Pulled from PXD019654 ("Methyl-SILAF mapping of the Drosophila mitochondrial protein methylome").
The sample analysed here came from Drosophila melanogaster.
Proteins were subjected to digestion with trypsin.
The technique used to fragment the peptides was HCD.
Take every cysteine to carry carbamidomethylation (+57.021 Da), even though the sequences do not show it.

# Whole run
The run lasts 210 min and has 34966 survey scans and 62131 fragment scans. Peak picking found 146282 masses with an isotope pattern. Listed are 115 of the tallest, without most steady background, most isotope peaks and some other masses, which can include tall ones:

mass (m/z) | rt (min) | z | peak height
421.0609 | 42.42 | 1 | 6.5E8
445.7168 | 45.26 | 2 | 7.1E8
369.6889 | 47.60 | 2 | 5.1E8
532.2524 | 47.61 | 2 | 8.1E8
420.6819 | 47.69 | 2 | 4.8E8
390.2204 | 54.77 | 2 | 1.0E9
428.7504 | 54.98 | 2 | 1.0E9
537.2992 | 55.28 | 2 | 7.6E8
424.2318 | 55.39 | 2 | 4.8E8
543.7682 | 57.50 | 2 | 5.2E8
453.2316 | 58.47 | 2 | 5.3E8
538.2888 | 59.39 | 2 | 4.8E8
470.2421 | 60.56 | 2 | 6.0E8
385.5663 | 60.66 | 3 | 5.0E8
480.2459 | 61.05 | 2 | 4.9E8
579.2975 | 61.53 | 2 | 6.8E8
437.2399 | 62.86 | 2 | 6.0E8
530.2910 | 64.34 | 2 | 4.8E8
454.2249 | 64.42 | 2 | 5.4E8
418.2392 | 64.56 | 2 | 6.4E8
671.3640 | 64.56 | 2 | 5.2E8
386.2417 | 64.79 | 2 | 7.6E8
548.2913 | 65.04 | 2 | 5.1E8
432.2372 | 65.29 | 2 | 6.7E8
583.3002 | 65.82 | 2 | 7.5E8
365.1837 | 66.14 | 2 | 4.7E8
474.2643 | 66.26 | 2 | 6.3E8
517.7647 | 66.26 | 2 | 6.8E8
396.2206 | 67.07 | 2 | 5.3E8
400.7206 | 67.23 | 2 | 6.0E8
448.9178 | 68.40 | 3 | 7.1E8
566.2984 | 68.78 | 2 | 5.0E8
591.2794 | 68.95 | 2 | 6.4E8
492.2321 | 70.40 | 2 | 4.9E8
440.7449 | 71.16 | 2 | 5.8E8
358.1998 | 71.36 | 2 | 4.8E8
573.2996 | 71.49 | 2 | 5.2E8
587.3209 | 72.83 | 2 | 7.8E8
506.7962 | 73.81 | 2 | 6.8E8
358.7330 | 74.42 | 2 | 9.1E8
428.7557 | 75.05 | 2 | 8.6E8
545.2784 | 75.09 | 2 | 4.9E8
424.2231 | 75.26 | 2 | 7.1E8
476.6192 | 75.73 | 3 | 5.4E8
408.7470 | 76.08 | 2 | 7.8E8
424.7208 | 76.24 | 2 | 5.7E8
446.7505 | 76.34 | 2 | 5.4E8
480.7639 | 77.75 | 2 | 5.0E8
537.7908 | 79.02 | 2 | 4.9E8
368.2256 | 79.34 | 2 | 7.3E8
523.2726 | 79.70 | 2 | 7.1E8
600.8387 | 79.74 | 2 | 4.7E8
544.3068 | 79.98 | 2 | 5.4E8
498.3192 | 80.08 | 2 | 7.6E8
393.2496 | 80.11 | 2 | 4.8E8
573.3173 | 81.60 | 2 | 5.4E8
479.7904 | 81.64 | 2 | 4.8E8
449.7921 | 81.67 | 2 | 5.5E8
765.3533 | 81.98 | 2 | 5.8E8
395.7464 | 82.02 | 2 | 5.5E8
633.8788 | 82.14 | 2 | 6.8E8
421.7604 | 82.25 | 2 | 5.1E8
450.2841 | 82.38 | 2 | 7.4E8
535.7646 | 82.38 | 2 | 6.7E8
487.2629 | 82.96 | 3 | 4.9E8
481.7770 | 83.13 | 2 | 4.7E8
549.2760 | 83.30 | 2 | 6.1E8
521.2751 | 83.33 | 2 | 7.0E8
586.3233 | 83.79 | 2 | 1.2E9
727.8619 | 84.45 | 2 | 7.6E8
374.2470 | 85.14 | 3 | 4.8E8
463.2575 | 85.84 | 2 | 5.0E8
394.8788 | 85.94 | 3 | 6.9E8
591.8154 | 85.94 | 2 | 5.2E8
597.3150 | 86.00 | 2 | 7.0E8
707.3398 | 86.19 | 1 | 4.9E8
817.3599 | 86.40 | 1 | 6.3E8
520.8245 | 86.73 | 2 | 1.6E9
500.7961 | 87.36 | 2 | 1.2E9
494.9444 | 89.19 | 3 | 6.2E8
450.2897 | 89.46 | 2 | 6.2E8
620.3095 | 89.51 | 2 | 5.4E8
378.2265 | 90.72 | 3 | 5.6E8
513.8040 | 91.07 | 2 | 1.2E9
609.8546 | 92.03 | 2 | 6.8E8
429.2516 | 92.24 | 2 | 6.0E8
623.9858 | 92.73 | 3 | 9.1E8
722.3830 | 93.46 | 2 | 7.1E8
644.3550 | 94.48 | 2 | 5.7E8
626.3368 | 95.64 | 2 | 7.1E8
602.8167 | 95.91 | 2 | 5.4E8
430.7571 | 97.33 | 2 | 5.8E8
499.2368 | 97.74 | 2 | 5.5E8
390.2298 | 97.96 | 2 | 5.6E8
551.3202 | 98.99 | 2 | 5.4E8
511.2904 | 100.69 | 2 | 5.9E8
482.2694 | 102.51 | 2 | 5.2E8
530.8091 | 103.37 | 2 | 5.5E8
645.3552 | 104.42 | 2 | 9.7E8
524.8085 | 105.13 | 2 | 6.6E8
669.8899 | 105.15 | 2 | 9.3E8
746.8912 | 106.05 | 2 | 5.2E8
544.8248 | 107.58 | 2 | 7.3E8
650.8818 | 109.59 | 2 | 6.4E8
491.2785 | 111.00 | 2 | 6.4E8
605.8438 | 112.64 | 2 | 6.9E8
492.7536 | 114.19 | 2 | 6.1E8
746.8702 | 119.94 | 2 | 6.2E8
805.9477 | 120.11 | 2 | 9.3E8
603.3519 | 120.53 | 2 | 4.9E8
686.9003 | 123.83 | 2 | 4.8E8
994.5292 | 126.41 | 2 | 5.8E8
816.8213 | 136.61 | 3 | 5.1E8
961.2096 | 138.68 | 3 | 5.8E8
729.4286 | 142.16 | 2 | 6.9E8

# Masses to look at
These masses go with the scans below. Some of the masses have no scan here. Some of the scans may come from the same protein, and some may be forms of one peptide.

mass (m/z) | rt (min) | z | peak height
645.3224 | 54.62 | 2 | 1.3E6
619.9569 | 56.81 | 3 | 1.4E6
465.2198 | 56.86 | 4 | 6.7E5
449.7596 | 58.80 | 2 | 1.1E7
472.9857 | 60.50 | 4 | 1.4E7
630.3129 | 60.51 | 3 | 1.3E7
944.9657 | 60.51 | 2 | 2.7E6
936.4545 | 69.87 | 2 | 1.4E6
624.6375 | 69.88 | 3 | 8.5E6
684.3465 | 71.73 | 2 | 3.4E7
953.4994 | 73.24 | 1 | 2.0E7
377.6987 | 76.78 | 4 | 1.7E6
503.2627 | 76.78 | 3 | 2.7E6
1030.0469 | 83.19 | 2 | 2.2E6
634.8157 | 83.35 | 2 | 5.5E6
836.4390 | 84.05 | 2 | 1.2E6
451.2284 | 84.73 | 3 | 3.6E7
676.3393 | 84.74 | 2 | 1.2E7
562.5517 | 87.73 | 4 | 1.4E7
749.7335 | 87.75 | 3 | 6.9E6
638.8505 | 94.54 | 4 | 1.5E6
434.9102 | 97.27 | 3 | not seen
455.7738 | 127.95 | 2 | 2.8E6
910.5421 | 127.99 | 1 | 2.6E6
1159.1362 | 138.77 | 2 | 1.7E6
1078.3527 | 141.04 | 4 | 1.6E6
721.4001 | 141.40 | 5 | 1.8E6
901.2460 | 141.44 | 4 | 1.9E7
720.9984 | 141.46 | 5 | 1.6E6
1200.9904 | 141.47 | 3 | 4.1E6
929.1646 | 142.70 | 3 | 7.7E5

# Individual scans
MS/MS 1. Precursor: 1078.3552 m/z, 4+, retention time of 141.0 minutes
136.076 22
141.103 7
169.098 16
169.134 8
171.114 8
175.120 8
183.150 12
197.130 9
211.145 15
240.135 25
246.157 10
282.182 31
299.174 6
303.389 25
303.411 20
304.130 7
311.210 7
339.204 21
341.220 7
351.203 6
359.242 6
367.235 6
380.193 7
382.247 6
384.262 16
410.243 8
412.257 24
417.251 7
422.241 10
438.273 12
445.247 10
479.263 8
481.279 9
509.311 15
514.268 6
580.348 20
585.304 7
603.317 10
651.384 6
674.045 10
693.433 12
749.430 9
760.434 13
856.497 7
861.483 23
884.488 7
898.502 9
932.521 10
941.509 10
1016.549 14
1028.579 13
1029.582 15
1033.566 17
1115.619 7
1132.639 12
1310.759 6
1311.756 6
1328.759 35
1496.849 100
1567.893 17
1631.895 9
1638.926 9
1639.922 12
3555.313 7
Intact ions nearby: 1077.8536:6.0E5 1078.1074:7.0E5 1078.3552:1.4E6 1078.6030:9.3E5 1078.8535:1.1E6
Ions assigned: 136.076 Imm-Y | 175.120 y1 | 1016.549 y9-17 | 1033.566 y9 | 1328.759 y24^2 | 1639.922 y30-18^2
Peptide candidates:
1. LYIDSYEKENVLGQASVM(ox)LKPLIDIALEISQLPKFTGR with an M+2 precursor (prob. 40%)
2. NPPLPPSTGRPAPAIPNRPGGGAPPLPGGRPGGSLPPPMLPSRR with an M+2 precursor (prob. 10%)
3. LYIDSYEKEN(deam)VLGQASVM(ox)LKPLIDIALEISQLPKFTGR with an M+1 precursor (prob. 5%)
Source protein: Phosphoglucomutase 1 (Pgm1, Q9VUY9), if the peptide is right

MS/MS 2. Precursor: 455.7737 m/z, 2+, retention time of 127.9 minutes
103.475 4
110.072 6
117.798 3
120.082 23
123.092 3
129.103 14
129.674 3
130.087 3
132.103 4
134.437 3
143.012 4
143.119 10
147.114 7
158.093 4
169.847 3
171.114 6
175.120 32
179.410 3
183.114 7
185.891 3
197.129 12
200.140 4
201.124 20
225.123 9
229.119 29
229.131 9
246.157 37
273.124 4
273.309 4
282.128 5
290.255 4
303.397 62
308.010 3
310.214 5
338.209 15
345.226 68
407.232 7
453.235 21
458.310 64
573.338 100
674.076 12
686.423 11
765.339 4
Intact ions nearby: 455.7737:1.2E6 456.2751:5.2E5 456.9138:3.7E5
Ions assigned: 143.119 internal VA-28 | 158.093 y1-17 | 171.114 internal VA | 175.120 y1 | 197.129 a2 | 201.124 internal LD-28 | 225.123 b2 | 229.119 internal LD | 229.131 y2-17 | 246.157 y2 | 310.214 a3 | 338.209 b3 | 345.226 y3 | 453.235 b4 | 458.310 y4 | 573.338 y5 | 686.423 y6
Peptide candidates:
1. (pyro)-QLLDIVAR (prob. 99%)
Source protein: Heat shock protein 75 kDa, mitochondrial (Trap1, A1Z6L9)

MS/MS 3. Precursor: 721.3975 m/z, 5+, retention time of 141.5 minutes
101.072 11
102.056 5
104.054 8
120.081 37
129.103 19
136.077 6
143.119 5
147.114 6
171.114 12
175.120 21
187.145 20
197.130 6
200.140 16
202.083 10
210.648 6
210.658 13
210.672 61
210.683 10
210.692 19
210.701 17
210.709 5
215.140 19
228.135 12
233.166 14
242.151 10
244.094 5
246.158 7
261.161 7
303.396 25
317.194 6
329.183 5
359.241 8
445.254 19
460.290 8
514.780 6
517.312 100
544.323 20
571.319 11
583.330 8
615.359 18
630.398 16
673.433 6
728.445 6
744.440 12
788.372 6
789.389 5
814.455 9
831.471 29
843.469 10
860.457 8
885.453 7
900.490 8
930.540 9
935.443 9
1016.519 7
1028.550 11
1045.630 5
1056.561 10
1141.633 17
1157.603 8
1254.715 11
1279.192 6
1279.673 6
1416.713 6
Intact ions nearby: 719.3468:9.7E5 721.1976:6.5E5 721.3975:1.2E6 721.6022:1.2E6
Ions assigned: 101.072 Imm-Q | 102.056 Imm-E | 104.054 Imm-M | 175.120 y1 | 187.145 a2 | 197.130 b2-18 | 215.140 b2 | 228.135 internal GIG | 246.158 y2 | 329.183 internal TGIG | 359.241 y3 | 460.290 y4 | 514.780 b9^2 | 517.312 y5 | 571.319 b10^2 | 583.330 internal PLMQL | 630.398 y6 | 744.440 y7 | 831.471 y8 | 900.490 b8 | 930.540 y9 | 1028.550 b9 | 1141.633 b10 | 1254.715 b11
Peptide candidates:
1. ITTDKPLMQLIIQDTGIGMTKEELVSNLGTIAR with an M+3 precursor (prob. 75%)
2. ITTDKPLMQLIIQ(deam)DTGIGMTKEELVSNLGTIAR with an M+2 precursor (prob. 10%)
The 1 Da shift has two readings: isotope or deamidation.
Source protein: Heat shock protein 75 kDa, mitochondrial (Trap1, A1Z6L9)

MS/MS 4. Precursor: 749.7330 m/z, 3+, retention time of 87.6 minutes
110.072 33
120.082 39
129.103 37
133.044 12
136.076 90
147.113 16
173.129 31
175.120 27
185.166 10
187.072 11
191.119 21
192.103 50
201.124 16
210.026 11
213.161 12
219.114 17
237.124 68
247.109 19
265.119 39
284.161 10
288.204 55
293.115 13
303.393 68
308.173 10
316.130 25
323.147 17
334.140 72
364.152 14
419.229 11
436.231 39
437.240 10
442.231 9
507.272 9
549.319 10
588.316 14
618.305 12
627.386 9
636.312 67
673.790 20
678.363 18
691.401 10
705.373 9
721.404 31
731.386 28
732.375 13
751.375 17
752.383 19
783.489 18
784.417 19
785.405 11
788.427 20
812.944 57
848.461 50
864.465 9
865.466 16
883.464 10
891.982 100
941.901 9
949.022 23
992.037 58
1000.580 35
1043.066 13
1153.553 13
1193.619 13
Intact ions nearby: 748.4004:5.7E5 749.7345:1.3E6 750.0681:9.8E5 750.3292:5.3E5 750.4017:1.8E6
Ions assigned: 136.076 Imm-Y | 173.129 internal SL-28 | 175.120 y1 | 187.072 internal GE | 201.124 internal SL | 237.124 a2 | 247.109 b2-18 | 265.119 b2 | 288.204 y2 | 334.140 b3-18 | 627.386 y5 | 691.401 y12^2 | 783.489 y6 | 812.944 y15^2 | 848.461 y16^2 | 883.464 y17-17^2 | 891.982 y17^2 | 992.037 y19^2
Peptide candidates:
1. YTSLSAGGENLAGKDRPLEIR (prob. 99%)
Source protein: Heat shock protein 75 kDa, mitochondrial (Trap1, A1Z6L9)

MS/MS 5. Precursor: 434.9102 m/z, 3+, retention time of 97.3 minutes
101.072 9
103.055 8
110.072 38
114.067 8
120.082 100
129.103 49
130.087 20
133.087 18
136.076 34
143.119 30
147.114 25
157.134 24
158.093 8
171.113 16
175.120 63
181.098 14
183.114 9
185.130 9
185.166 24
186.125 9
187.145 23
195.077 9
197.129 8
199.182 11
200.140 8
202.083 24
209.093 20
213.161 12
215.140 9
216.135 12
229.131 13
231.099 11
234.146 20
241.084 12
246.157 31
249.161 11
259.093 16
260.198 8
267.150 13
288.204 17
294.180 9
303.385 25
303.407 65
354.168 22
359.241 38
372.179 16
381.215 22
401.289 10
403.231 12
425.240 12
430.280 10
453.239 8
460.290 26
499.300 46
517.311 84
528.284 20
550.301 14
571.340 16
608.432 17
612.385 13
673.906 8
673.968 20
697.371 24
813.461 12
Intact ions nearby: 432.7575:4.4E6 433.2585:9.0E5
Ions assigned: 158.093 y1-17 | 175.120 y1 | 229.131 y2-17 | 231.099 a2 | 241.084 b2-18 | 246.157 y2 | 259.093 b2 | 354.168 b3-18 | 359.241 y3 | 372.179 b3 | 453.239 b4-18 | 460.290 y4 | 499.300 y5-18 | 517.311 y5 | 612.385 y6-18 | 813.461 y8-18
Peptide candidates:
1. EELVSNLGTIAR with an M+1 precursor (prob. 99%)
Source protein: Heat shock protein 75 kDa, mitochondrial (Trap1, A1Z6L9)

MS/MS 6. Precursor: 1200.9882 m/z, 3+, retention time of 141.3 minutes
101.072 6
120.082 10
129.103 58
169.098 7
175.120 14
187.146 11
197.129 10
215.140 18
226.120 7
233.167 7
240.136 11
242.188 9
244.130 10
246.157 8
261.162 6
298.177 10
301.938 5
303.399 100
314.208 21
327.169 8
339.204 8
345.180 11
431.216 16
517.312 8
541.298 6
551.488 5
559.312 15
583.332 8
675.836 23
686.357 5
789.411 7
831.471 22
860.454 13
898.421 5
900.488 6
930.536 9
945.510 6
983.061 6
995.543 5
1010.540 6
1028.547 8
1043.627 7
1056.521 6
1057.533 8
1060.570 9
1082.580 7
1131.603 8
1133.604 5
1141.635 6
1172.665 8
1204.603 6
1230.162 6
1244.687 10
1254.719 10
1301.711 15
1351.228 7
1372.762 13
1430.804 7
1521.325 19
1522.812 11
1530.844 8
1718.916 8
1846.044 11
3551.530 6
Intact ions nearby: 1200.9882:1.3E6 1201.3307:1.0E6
Ions assigned: 101.072 Imm-Q | 175.120 y1 | 187.146 a2 | 197.129 b2-18 | 215.140 b2 | 246.157 y2 | 298.177 b3-18 | 327.169 internal TDK-18 | 345.180 internal TDK | 431.216 b4 | 517.312 y5 | 541.298 b5-18 | 559.312 b5 | 583.332 internal PLMQL | 831.471 y8 | 900.488 b8 | 930.536 y9 | 995.543 y19^2 | 1010.540 b9-18 | 1028.547 b9 | 1043.627 y10 | 1141.635 b10 | 1172.665 y11 | 1230.162 y23^2 | 1254.719 b11 | 1301.711 y12 | 1521.325 y28^2 | 1530.844 y14 | 1718.916 y16
Peptide candidates:
1. ITTDKPLMQLIIQDTGIGMTKEELVSNLGTIAR with an M+1 precursor (prob. 98%)
Source protein: Heat shock protein 75 kDa, mitochondrial (Trap1, A1Z6L9)

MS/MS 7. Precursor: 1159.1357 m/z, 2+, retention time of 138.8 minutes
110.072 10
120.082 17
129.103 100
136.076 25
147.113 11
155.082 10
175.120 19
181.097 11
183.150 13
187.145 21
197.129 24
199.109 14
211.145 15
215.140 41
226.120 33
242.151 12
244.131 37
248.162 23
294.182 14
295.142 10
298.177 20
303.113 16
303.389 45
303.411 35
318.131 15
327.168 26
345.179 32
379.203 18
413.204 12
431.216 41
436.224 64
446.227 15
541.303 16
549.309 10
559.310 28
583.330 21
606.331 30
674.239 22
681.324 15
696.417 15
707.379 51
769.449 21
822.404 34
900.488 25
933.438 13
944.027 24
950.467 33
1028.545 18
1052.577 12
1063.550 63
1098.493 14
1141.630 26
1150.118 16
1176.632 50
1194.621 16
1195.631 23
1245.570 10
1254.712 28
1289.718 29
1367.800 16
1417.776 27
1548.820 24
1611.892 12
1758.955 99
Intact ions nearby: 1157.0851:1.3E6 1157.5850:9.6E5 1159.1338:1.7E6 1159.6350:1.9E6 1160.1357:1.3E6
Ions assigned: 129.103 y1-18 | 147.113 y1 | 183.150 internal PL-28 | 187.145 a2 | 197.129 b2-18 | 211.145 internal PL | 215.140 b2 | 242.151 internal QL | 244.131 internal DK | 248.162 y2 | 298.177 b3-18 | 318.131 internal TTD | 327.168 internal TDK-18 | 345.179 internal TDK | 379.203 y3 | 413.204 b4-18 | 431.216 b4 | 436.224 y4 | 446.227 internal TTDK | 541.303 b5-18 | 549.309 y5 | 559.310 b5 | 583.330 internal PLMQL | 606.331 y6 | 696.417 internal PLMQLI | 707.379 y7 | 769.449 b7 | 822.404 y8 | 900.488 b8 | 933.438 y9-17 | 944.027 y17^2 | 950.467 y9 | 1028.545 b9 | 1063.550 y10 | 1141.630 b10 | 1150.118 precursor-18^2 | 1176.632 y11 | 1254.712 b11 | 1289.718 y12 | 1367.800 b12 | 1417.776 y13 | 1548.820 y14 | 1758.955 y16
Peptide candidates:
1. ITTDKPLMQLIIQDTGIGMTK (prob. 99%)
Source protein: Heat shock protein 75 kDa, mitochondrial (Trap1, A1Z6L9)

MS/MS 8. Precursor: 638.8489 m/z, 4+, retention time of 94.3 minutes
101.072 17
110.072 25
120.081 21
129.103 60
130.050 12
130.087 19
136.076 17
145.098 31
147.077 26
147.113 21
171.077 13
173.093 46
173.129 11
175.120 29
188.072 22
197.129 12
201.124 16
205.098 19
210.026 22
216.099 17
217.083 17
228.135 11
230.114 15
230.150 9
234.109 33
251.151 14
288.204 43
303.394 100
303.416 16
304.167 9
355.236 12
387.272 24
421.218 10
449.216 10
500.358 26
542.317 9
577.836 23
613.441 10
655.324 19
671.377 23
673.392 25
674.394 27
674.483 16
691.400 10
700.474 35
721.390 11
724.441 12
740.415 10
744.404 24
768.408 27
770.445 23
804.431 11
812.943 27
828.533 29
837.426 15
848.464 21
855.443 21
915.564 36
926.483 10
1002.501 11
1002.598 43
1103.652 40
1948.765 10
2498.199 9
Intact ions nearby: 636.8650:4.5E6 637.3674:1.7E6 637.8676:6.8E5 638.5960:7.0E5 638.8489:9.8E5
Ions assigned: 120.081 Imm-F | 136.076 Imm-Y | 175.120 y1 | 216.099 internal SAG | 288.204 y2 | 421.218 internal RYT | 542.317 y9^2 | 577.836 y10^2 | 655.324 b5 | 691.400 y12^2 | 740.415 a6 | 768.408 b6 | 804.431 y15-17^2 | 812.943 y15^2 | 837.426 b7-18 | 848.464 y16^2 | 855.443 b7 | 926.483 b8 | 1002.501 b19-17^2
Peptide candidates:
1. FRYTSLSAGGENLAGKDRPLEIR with an M+2 precursor (prob. 90%)
Source protein: Heat shock protein 75 kDa, mitochondrial (Trap1, A1Z6L9)

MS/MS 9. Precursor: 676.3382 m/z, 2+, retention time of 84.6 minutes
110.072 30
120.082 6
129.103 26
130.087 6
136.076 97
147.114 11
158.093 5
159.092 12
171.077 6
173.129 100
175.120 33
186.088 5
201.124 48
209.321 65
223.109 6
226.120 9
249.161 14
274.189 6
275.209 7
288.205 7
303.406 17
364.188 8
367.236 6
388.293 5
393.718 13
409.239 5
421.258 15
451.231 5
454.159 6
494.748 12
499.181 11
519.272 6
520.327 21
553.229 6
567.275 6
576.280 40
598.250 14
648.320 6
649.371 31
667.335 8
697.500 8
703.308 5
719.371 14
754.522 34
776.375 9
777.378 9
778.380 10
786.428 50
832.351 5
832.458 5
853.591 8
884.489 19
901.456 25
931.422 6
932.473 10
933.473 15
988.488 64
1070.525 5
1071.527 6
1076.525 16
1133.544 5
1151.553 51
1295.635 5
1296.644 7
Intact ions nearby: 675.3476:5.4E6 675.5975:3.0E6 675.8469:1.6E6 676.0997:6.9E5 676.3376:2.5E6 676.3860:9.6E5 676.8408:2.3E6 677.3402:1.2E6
Ions assigned: 110.072 Imm-H | 120.082 Imm-F | 136.076 Imm-Y | 158.093 y1-17 | 173.129 a2 | 175.120 y1 | 201.124 b2 | 274.189 y2 | 364.188 b3 | 393.718 y6^2 | 421.258 y3 | 451.231 y7^2 | 494.748 y8^2 | 520.327 y4 | 567.275 y9-18^2 | 576.280 y9^2 | 649.371 y5 | 667.335 precursor-18^2 | 703.308 b6 | 786.428 y6 | 832.351 b7 | 901.456 y7 | 931.422 b8 | 988.488 y8 | 1133.544 y9-18 | 1151.553 y9
Peptide candidates:
1. SLYSDHEVFVR (prob. 99%)
Source protein: Heat shock protein 75 kDa, mitochondrial (Trap1, A1Z6L9)

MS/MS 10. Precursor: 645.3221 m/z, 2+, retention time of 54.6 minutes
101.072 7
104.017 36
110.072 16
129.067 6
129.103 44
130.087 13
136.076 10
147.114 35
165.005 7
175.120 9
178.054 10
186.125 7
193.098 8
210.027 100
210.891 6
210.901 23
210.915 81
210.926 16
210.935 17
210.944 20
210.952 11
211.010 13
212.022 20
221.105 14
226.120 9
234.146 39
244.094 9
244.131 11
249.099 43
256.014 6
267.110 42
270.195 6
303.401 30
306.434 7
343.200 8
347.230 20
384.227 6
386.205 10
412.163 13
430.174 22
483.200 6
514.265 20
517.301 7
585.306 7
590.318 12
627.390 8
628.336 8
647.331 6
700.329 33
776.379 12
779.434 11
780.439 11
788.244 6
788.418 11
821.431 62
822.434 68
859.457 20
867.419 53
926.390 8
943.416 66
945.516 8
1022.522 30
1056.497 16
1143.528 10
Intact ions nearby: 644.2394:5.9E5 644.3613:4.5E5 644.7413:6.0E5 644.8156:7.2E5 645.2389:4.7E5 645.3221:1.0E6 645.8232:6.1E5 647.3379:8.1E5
Ions assigned: 101.072 Imm-Q | 129.103 y1-18 | 130.087 y1-17 | 147.114 y1 | 234.146 y2 | 270.195 b2 | 347.230 y3 | 514.265 b4 | 585.306 b5 | 590.318 y5 | 700.329 b6 | 776.379 y7 | 926.390 b8-17 | 943.416 b8 | 1056.497 b9 | 1143.528 b10
Peptide candidates:
1. RLEDADQDLSK (prob. 99%)
Source protein: RE37092p (koko-RF, C6TP30)

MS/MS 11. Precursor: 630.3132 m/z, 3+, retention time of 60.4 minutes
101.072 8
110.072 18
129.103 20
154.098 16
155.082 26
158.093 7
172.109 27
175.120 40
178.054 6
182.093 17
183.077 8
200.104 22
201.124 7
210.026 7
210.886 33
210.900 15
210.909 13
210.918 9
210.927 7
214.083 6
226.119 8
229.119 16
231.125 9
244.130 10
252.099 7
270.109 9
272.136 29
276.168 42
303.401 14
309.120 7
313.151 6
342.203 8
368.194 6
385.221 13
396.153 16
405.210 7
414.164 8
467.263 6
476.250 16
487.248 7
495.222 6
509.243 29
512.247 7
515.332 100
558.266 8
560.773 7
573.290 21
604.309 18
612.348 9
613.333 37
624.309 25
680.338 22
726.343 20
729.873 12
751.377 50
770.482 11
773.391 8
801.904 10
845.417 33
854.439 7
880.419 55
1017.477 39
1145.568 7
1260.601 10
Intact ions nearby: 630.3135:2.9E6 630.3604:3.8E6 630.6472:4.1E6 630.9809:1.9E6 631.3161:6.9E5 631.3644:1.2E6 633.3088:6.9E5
Ions assigned: 101.072 a1 | 110.072 Imm-H | 158.093 y1-17 | 172.109 a2 | 175.120 y1 | 182.093 b2-18 | 183.077 b2-17 | 200.104 b2 | 244.130 internal DK | 270.109 b3-17 | 276.168 y2 | 405.210 y3 | 414.164 b5-17 | 476.250 y4 | 509.243 y8^2 | 512.247 b6-18 | 560.773 b11-18^2 | 573.290 y9^2 | 604.309 y5 | 624.309 precursor-18^3 | 680.338 y11^2 | 726.343 b8-18 | 729.873 y12^2 | 751.377 y6 | 773.391 y13^2 | 801.904 y14^2 | 845.417 y15^2 | 854.439 b9-18 | 880.419 y7 | 1017.477 y8 | 1145.568 y9 | 1260.601 y10
Peptide candidates:
1. QASGSVVDKHEFQAETR (prob. 99%)
Source protein: Heat shock protein 75 kDa, mitochondrial (Trap1, A1Z6L9)

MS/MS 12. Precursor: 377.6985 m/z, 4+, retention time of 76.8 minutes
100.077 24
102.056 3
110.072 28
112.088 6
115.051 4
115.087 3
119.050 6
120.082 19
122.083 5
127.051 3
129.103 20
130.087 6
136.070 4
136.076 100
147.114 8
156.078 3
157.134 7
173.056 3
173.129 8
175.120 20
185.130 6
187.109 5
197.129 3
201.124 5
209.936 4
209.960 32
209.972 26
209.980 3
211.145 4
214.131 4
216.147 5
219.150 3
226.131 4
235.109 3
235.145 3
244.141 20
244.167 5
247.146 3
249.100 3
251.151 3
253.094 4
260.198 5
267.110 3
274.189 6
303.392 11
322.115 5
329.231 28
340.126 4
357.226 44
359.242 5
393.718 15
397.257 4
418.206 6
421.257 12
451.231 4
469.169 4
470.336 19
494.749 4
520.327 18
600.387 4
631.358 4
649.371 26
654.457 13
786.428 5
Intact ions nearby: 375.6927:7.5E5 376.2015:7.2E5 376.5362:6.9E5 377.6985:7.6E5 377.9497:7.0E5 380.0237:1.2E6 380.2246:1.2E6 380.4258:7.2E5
Against scan 9, the neutral mass is about 156.10 Da heavier. Shared peaks include that scan's y2, y3, y4, y5, y6, y6^2, y7^2 and y8^2. Moved by the same mass: scan 9's b2 to 357.226 (b3 here).
Ions assigned: 102.056 Imm-E | 110.072 Imm-H | 112.088 Imm-R-17 | 120.082 Imm-F | 136.076 Imm-Y | 173.129 internal SL-28 | 175.120 y1 | 201.124 internal SL | 216.147 a2 | 219.150 internal VF-28 | 226.131 b2-18 | 244.141 b2 | 247.146 internal VF | 249.100 internal HE-18 | 253.094 internal DH | 267.110 internal HE | 274.189 y2 | 322.115 internal SDH-18 | 329.231 a3 | 340.126 internal SDH | 357.226 b3 | 393.718 y6^2 | 421.257 y3 | 451.231 y7^2 | 469.169 internal SDHE | 494.749 y8^2 | 520.327 y4 | 631.358 y5-18 | 649.371 y5 | 786.428 y6
Peptide candidates:
1. RSLYSDHEVFVR (prob. 99%)
Source protein: Heat shock protein 75 kDa, mitochondrial (Trap1, A1Z6L9)

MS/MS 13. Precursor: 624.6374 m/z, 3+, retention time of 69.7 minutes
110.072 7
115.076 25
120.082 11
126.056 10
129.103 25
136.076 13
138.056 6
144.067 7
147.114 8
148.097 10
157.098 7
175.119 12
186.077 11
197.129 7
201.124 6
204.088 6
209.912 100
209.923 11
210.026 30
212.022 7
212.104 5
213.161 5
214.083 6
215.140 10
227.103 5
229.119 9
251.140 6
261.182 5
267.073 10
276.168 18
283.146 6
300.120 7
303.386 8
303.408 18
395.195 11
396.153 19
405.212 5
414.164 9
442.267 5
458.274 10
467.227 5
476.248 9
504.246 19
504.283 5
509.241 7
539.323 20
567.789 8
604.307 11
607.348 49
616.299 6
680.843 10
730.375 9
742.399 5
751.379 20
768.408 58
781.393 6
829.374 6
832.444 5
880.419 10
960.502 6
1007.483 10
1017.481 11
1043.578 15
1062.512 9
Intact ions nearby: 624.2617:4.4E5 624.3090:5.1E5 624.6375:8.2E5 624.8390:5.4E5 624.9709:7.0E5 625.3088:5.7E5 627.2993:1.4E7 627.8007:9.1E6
Compared with scan 11, this peptide measures about 17.03 Da lighter. The peaks in common include scan 11's y2, y3, y4, y5, y6, y7, y8 and y8^2.
Ions assigned: 110.072 Imm-H | 120.082 Imm-F | 175.119 y1 | 276.168 y2 | 396.153 b5-18 | 405.212 y3 | 414.164 b5 | 476.248 y4 | 509.241 y8^2 | 604.307 y5 | 751.379 y6 | 880.419 y7 | 1017.481 y8
Peptide candidates:
1. (pyro)-QASGSVVDKHEFQAETR (prob. 99%)
Source protein: Heat shock protein 75 kDa, mitochondrial (Trap1, A1Z6L9)

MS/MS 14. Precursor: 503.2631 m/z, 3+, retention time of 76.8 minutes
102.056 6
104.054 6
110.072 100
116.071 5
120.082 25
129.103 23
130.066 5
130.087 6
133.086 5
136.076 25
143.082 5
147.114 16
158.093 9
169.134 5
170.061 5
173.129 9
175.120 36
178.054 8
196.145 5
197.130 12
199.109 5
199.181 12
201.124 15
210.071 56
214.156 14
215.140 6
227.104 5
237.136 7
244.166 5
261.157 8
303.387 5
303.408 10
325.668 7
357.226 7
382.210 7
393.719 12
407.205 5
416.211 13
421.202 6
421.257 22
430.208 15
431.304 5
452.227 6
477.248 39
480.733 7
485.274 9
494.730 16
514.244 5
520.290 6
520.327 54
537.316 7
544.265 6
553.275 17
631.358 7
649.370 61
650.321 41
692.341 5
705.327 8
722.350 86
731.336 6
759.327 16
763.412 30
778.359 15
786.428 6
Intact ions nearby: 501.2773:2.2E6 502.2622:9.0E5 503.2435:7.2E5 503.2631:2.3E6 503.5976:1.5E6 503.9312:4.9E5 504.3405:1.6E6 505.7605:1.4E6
Same neutral mass as scan 12, at another charge and at about the same time. The peaks in common include that scan's b3, y1, y3, y4, y5, y6 and y6^2.
Ions assigned: 102.056 Imm-E | 110.072 Imm-H | 120.082 Imm-F | 136.076 Imm-Y | 158.093 y1-17 | 173.129 internal SL-28 | 175.120 y1 | 201.124 internal SL | 357.226 b3 | 393.719 y6^2 | 421.202 b7-18^2 | 421.257 y3 | 430.208 b7^2 | 494.730 b8^2 | 520.290 b4 | 520.327 y4 | 544.265 b9^2 | 631.358 y5-18 | 649.370 y5 | 705.327 b6-17 | 722.350 b6 | 786.428 y6
Peptide candidates:
1. RSLYSDHEVFVR (prob. 99%)
Source protein: Heat shock protein 75 kDa, mitochondrial (Trap1, A1Z6L9)

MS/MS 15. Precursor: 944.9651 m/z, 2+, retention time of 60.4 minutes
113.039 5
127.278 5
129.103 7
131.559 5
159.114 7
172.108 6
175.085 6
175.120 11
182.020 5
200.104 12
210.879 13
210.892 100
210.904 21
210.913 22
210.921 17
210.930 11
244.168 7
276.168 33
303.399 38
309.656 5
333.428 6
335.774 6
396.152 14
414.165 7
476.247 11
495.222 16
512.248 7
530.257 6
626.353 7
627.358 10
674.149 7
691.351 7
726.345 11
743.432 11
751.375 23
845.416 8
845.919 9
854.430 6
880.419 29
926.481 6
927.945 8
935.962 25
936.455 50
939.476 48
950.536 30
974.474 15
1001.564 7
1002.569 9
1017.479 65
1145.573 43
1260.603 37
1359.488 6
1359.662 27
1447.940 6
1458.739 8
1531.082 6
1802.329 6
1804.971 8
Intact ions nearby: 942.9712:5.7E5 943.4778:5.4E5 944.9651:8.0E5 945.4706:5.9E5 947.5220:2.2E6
The same neutral mass as scan 11, at another charge and at about the same time. The peaks in common include that scan's y2, y4, y6, y7, y8, y9, y10 and y15^2.
Ions assigned: 172.108 a2 | 175.120 y1 | 200.104 b2 | 276.168 y2 | 414.165 b5-17 | 476.247 y4 | 512.248 b6-18 | 530.257 b6 | 726.345 b8-18 | 751.375 y6 | 845.416 y15^2 | 845.919 y15^2 iso1 | 880.419 y7 | 935.962 precursor-18^2 | 936.455 precursor-17^2 | 1017.479 y8 | 1145.573 y9 | 1260.603 y10 | 1359.662 y11 | 1458.739 y12
Peptide candidates:
1. QASGSVVDKHEFQAETR (prob. 99%)
Source protein: Heat shock protein 75 kDa, mitochondrial (Trap1, A1Z6L9)

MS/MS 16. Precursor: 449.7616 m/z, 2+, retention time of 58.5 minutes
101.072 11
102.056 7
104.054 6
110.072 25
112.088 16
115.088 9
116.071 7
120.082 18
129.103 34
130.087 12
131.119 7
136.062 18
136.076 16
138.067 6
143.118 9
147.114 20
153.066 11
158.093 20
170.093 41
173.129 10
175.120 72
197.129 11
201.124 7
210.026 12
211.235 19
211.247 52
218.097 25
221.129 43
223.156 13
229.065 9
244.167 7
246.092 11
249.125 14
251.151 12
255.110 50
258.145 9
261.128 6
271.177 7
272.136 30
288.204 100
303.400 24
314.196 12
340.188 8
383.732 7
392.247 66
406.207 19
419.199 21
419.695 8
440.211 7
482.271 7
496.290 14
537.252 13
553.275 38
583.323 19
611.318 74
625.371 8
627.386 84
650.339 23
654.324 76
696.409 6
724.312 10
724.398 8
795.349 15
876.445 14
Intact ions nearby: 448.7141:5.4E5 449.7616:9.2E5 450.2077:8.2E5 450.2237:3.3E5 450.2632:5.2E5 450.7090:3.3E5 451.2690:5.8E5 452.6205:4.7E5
Relative to scan 4, the neutral mass is about 1348.67 Da lighter. Shared peaks include that scan's y1, y2 and y5.
Ions assigned: 102.056 Imm-E | 112.088 Imm-R-17 | 158.093 y1-17 | 175.120 y1 | 255.110 b2-17 | 271.177 y2-17 | 272.136 b2 | 288.204 y2 | 314.196 y5^2 | 340.188 internal PLE | 383.732 y6-17^2 | 392.247 y6^2 | 482.271 b4 | 496.290 internal RPLE | 583.323 a5 | 611.318 b5 | 627.386 y5 | 696.409 a6 | 724.398 b6
Peptide candidates:
1. DRPLEIR (prob. 95%)
Source protein: Heat shock protein 75 kDa, mitochondrial (Trap1, A1Z6L9)

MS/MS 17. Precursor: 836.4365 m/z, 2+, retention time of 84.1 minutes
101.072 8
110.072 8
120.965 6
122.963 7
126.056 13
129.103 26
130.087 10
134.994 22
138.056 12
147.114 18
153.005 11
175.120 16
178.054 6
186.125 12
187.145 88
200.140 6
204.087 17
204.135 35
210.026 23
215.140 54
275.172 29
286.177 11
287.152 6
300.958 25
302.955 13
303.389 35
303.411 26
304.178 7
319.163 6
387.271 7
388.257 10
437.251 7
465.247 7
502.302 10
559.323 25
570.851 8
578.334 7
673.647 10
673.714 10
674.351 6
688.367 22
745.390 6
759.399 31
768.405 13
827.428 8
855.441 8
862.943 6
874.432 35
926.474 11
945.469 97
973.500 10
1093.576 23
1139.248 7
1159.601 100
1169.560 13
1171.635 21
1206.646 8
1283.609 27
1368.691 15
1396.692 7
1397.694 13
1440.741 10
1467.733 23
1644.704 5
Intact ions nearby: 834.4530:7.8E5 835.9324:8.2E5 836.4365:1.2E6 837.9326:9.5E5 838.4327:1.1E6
Ions assigned: 129.103 y1-18 | 130.087 y1-17 | 147.114 y1 | 186.125 y2-18 | 204.135 y2 | 275.172 y3 | 287.152 b2-17 | 304.178 b2 | 388.257 y4 | 502.302 y5 | 688.367 y7 | 745.390 y8 | 768.405 b6 | 827.428 precursor-17^2 | 855.441 b7 | 926.474 b8 | 1169.560 b11 | 1283.609 b12 | 1368.691 a13 | 1396.692 b13 | 1397.694 b13 iso1 | 1467.733 b14
Peptide candidates:
1. FRYTSLSAGGENLAGK with an M+1 precursor (prob. 99%)
Source protein: Heat shock protein 75 kDa, mitochondrial (Trap1, A1Z6L9)

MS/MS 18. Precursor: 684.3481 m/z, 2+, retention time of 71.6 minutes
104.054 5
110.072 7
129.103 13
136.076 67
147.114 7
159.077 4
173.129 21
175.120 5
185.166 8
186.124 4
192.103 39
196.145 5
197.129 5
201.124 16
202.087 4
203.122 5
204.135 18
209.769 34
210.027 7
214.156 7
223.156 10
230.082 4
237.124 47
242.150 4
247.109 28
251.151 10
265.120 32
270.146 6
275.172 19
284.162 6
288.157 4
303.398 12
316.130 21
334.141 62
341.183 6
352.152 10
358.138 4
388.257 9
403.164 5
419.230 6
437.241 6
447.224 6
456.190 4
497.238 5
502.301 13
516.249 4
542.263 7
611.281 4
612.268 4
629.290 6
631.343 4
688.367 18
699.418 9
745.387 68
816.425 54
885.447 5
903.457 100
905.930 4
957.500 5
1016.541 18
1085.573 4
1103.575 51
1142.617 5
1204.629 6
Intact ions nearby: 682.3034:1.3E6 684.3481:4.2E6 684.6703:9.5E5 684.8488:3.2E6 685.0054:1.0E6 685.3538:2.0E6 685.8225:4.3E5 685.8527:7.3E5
Ions assigned: 129.103 y1-18 | 136.076 Imm-Y | 147.114 y1 | 159.077 internal SA | 173.129 internal SL-28 | 186.124 y2-18 | 201.124 internal SL | 204.135 y2 | 237.124 a2 | 242.150 internal LAG | 247.109 b2-18 | 265.120 b2 | 270.146 internal SLS-18 | 275.172 y3 | 288.157 internal SLS | 334.141 b3-18 | 352.152 b3 | 358.138 internal GGEN | 388.257 y4 | 447.224 b4-18 | 502.301 y5 | 631.343 y6 | 688.367 y7 | 745.387 y8 | 816.425 y9 | 885.447 y10-18 | 903.457 y10 | 1016.541 y11 | 1085.573 y12-18 | 1103.575 y12 | 1204.629 y13
Peptide candidates:
1. YTSLSAGGENLAGK (prob. 99%)
Source protein: Heat shock protein 75 kDa, mitochondrial (Trap1, A1Z6L9)

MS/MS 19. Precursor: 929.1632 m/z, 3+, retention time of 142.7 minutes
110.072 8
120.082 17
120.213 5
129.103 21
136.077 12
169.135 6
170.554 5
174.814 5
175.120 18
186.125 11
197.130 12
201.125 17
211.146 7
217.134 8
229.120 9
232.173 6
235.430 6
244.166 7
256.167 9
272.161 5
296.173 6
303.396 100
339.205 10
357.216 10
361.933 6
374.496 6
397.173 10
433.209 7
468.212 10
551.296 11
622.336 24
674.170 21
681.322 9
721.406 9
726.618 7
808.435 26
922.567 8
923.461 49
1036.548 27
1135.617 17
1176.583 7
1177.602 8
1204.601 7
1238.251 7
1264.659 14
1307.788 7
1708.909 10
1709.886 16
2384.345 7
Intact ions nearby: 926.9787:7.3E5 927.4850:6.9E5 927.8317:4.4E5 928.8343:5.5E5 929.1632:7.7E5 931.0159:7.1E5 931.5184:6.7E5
Ions assigned: 120.082 Imm-F | 129.103 a2 | 136.077 Imm-Y | 175.120 y1 | 186.125 internal GK | 201.125 internal VT | 229.120 internal DI | 256.167 b3 | 339.205 b4-18 | 357.216 b4 | 551.296 y4 | 622.336 y5 | 721.406 y6 | 808.435 y7 | 923.461 y8 | 1036.548 y9 | 1135.617 y10 | 1264.659 y11 | 1708.909 y15
Peptide candidates:
1. VGVTSFDIAGKPFTVEVIDSVANYVR with an M+2 precursor (prob. 90%)
Source protein: Phosphoglucomutase 1 (Pgm1, Q9VUY9)

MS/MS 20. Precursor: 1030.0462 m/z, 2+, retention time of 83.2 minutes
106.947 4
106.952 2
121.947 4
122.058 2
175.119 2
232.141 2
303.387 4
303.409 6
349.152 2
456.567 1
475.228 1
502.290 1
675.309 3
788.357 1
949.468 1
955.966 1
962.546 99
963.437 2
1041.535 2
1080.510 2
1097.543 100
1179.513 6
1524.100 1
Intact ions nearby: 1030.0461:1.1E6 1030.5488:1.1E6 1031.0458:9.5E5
Ions assigned: nothing assigned
Peptide candidates: no peptide assigned

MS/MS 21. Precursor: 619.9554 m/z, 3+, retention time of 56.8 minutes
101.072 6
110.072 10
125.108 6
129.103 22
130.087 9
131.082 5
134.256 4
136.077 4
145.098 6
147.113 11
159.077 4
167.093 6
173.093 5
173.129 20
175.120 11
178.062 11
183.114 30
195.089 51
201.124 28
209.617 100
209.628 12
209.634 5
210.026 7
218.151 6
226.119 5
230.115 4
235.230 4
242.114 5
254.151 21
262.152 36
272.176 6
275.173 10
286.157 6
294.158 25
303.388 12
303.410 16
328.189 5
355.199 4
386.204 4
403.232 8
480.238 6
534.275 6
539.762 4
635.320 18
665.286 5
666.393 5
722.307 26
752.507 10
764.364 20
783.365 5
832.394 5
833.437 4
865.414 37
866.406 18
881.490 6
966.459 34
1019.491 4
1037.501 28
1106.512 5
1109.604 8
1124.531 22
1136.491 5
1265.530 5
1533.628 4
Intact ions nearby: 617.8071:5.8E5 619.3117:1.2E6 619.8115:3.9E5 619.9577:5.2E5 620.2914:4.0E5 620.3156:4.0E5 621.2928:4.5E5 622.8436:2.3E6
Ions assigned: 110.072 Imm-H | 167.093 a2 | 175.120 y1 | 195.089 b2 | 262.152 y2 | 294.158 b3 | 480.238 b4 | 665.286 y6 | 722.307 y7 | 832.394 y15^2 | 1136.491 y11 | 1265.530 y12
Peptide candidates:
1. GHVWIEGDNKGNSSDSR (prob. 99%)
Source protein: Mitochondrial inner membrane protease subunit (CG9240-RA, B3DML2)

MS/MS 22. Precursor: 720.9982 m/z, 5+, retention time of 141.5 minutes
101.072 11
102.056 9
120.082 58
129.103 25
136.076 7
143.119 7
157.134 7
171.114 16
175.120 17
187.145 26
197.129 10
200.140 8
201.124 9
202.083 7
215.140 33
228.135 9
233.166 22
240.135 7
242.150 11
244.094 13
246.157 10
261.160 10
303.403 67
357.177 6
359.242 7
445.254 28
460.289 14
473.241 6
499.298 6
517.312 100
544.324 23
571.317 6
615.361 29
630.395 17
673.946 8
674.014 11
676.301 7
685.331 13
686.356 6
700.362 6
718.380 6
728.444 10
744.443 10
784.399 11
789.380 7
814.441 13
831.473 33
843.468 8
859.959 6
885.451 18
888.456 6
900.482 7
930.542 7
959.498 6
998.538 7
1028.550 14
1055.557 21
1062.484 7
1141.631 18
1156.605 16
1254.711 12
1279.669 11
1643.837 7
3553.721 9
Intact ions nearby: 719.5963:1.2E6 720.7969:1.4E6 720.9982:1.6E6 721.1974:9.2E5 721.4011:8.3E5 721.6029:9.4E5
Ions assigned: 101.072 Imm-Q | 102.056 Imm-E | 175.120 y1 | 187.145 a2 | 197.129 b2-18 | 215.140 b2 | 228.135 internal GIG | 246.157 y2 | 357.177 internal IQD | 359.242 y3 | 460.289 y4 | 499.298 y5-18 | 517.312 y5 | 571.317 b10^2 | 630.395 y6 | 744.443 y7 | 814.441 y8-17 | 831.473 y8 | 859.959 y16^2 | 900.482 b8 | 930.542 y9 | 1028.550 b9 | 1141.631 b10 | 1254.711 b11
Peptide candidates:
1. ITTDKPLMQLIIQDTGIGMTKEELVSNLGTIAR with an M+1 precursor (prob. 85%)
Source protein: Heat shock protein 75 kDa, mitochondrial (Trap1, A1Z6L9)

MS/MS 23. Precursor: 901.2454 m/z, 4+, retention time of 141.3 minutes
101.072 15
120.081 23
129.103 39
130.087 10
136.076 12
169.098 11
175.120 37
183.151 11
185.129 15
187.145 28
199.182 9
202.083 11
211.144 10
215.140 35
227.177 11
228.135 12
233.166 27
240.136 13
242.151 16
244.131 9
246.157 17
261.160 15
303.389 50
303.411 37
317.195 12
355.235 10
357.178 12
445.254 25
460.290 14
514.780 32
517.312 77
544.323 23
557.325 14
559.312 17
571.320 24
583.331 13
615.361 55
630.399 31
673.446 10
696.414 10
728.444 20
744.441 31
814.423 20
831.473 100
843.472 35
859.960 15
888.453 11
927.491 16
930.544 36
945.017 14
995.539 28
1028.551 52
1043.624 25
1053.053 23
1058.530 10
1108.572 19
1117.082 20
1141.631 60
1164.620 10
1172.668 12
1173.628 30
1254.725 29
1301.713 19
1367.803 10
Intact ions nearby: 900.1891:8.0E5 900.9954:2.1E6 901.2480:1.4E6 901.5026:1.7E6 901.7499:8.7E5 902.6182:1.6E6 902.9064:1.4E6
Ions assigned: 101.072 Imm-Q | 175.120 y1 | 183.151 internal PL-28 | 185.129 internal IA | 187.145 a2 | 199.182 internal LI-28 | 202.083 internal SN | 211.144 internal PL | 215.140 b2 | 227.177 internal LI | 228.135 internal NL | 242.151 internal QL | 244.131 internal DK | 246.157 y2 | 355.235 internal QLI | 357.178 internal IQD | 460.290 y4 | 514.780 b9^2 | 517.312 y5 | 559.312 b5 | 571.320 b10^2 | 583.331 internal PLMQL | 630.399 y6 | 696.414 internal PLMQLI | 744.441 y7 | 831.473 y8 | 859.960 y16^2 | 930.544 y9 | 945.017 y18^2 | 995.539 y19^2 | 1028.551 b9 | 1043.624 y10 | 1053.053 y20^2 | 1108.572 y21-17^2 | 1117.082 y21^2 | 1141.631 b10 | 1164.620 y22-18^2 | 1172.668 y11 | 1173.628 y22^2 | 1254.725 b11 | 1301.713 y12 | 1367.803 b12
Peptide candidates:
1. ITTDKPLMQLIIQDTGIGMTKEELVSNLGTIAR with an M+2 precursor (prob. 99%)
Source protein: Heat shock protein 75 kDa, mitochondrial (Trap1, A1Z6L9)

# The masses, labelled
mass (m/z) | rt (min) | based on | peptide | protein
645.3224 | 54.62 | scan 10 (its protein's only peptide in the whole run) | RLEDADQDLSK | koko-RF (rests on one peptide)
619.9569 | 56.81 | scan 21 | GHVWIEGDNKGNSSDSR | Mitochondrial inner membrane protease subunit (B3DML2)
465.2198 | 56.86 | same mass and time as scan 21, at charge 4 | GHVWIEGDNKGNSSDSR | Mitochondrial inner membrane protease subunit (B3DML2)
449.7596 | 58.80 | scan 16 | DRPLEIR | Trap1
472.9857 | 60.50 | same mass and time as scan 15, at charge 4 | QASGSVVDKHEFQAETR | Trap1
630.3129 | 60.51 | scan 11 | QASGSVVDKHEFQAETR | Trap1
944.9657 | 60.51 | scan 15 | QASGSVVDKHEFQAETR | Trap1
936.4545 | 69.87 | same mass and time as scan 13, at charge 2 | (pyro)-QASGSVVDKHEFQAETR | Trap1
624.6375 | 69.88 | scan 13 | (pyro)-QASGSVVDKHEFQAETR | Trap1
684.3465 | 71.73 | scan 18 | YTSLSAGGENLAGK | Trap1
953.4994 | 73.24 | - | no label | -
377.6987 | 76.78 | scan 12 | RSLYSDHEVFVR | Trap1
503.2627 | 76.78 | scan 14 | RSLYSDHEVFVR | Trap1
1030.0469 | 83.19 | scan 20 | no label | -
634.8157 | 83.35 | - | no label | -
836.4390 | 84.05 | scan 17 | FRYTSLSAGGENLAGK with an M+1 precursor | Trap1
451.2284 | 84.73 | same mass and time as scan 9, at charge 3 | SLYSDHEVFVR | Trap1
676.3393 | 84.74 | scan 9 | SLYSDHEVFVR | Trap1
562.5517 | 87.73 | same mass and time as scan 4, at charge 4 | YTSLSAGGENLAGKDRPLEIR | Trap1
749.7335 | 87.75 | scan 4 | YTSLSAGGENLAGKDRPLEIR | Trap1
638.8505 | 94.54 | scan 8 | FRYTSLSAGGENLAGKDRPLEIR with an M+2 precursor | Trap1
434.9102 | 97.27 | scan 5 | EELVSNLGTIAR with an M+1 precursor | Trap1
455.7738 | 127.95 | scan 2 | (pyro)-QLLDIVAR | Trap1
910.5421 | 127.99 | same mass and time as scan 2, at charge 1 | (pyro)-QLLDIVAR | Trap1
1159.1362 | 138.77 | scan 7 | ITTDKPLMQLIIQDTGIGMTK | Trap1
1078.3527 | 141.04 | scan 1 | LYIDSYEKENVLGQASVM(ox)LKPLIDIALEISQLPKFTGR with an M+2 precursor (only a guess) | Pgm1, if the peptide is right
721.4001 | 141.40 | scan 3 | ITTDKPLMQLIIQDTGIGMTKEELVSNLGTIAR with an M+3 precursor (uncertain) | Trap1
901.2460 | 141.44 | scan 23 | ITTDKPLMQLIIQDTGIGMTKEELVSNLGTIAR with an M+2 precursor | Trap1
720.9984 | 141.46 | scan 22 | ITTDKPLMQLIIQDTGIGMTKEELVSNLGTIAR with an M+1 precursor | Trap1
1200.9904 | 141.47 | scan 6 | ITTDKPLMQLIIQDTGIGMTKEELVSNLGTIAR with an M+1 precursor | Trap1
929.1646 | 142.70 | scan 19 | VGVTSFDIAGKPFTVEVIDSVANYVR with an M+2 precursor | Pgm1

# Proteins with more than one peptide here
- Scans 2, 3, 4, 5, 6, 7, 8, 9, 11, 12, 13, 14, 15, 16, 17, 18, 22 and 23: 12 peptides of Heat shock protein 75 kDa, mitochondrial (Trap1, A1Z6L9). These scans cover residues 57-92 and 105-160 of its 691 residues.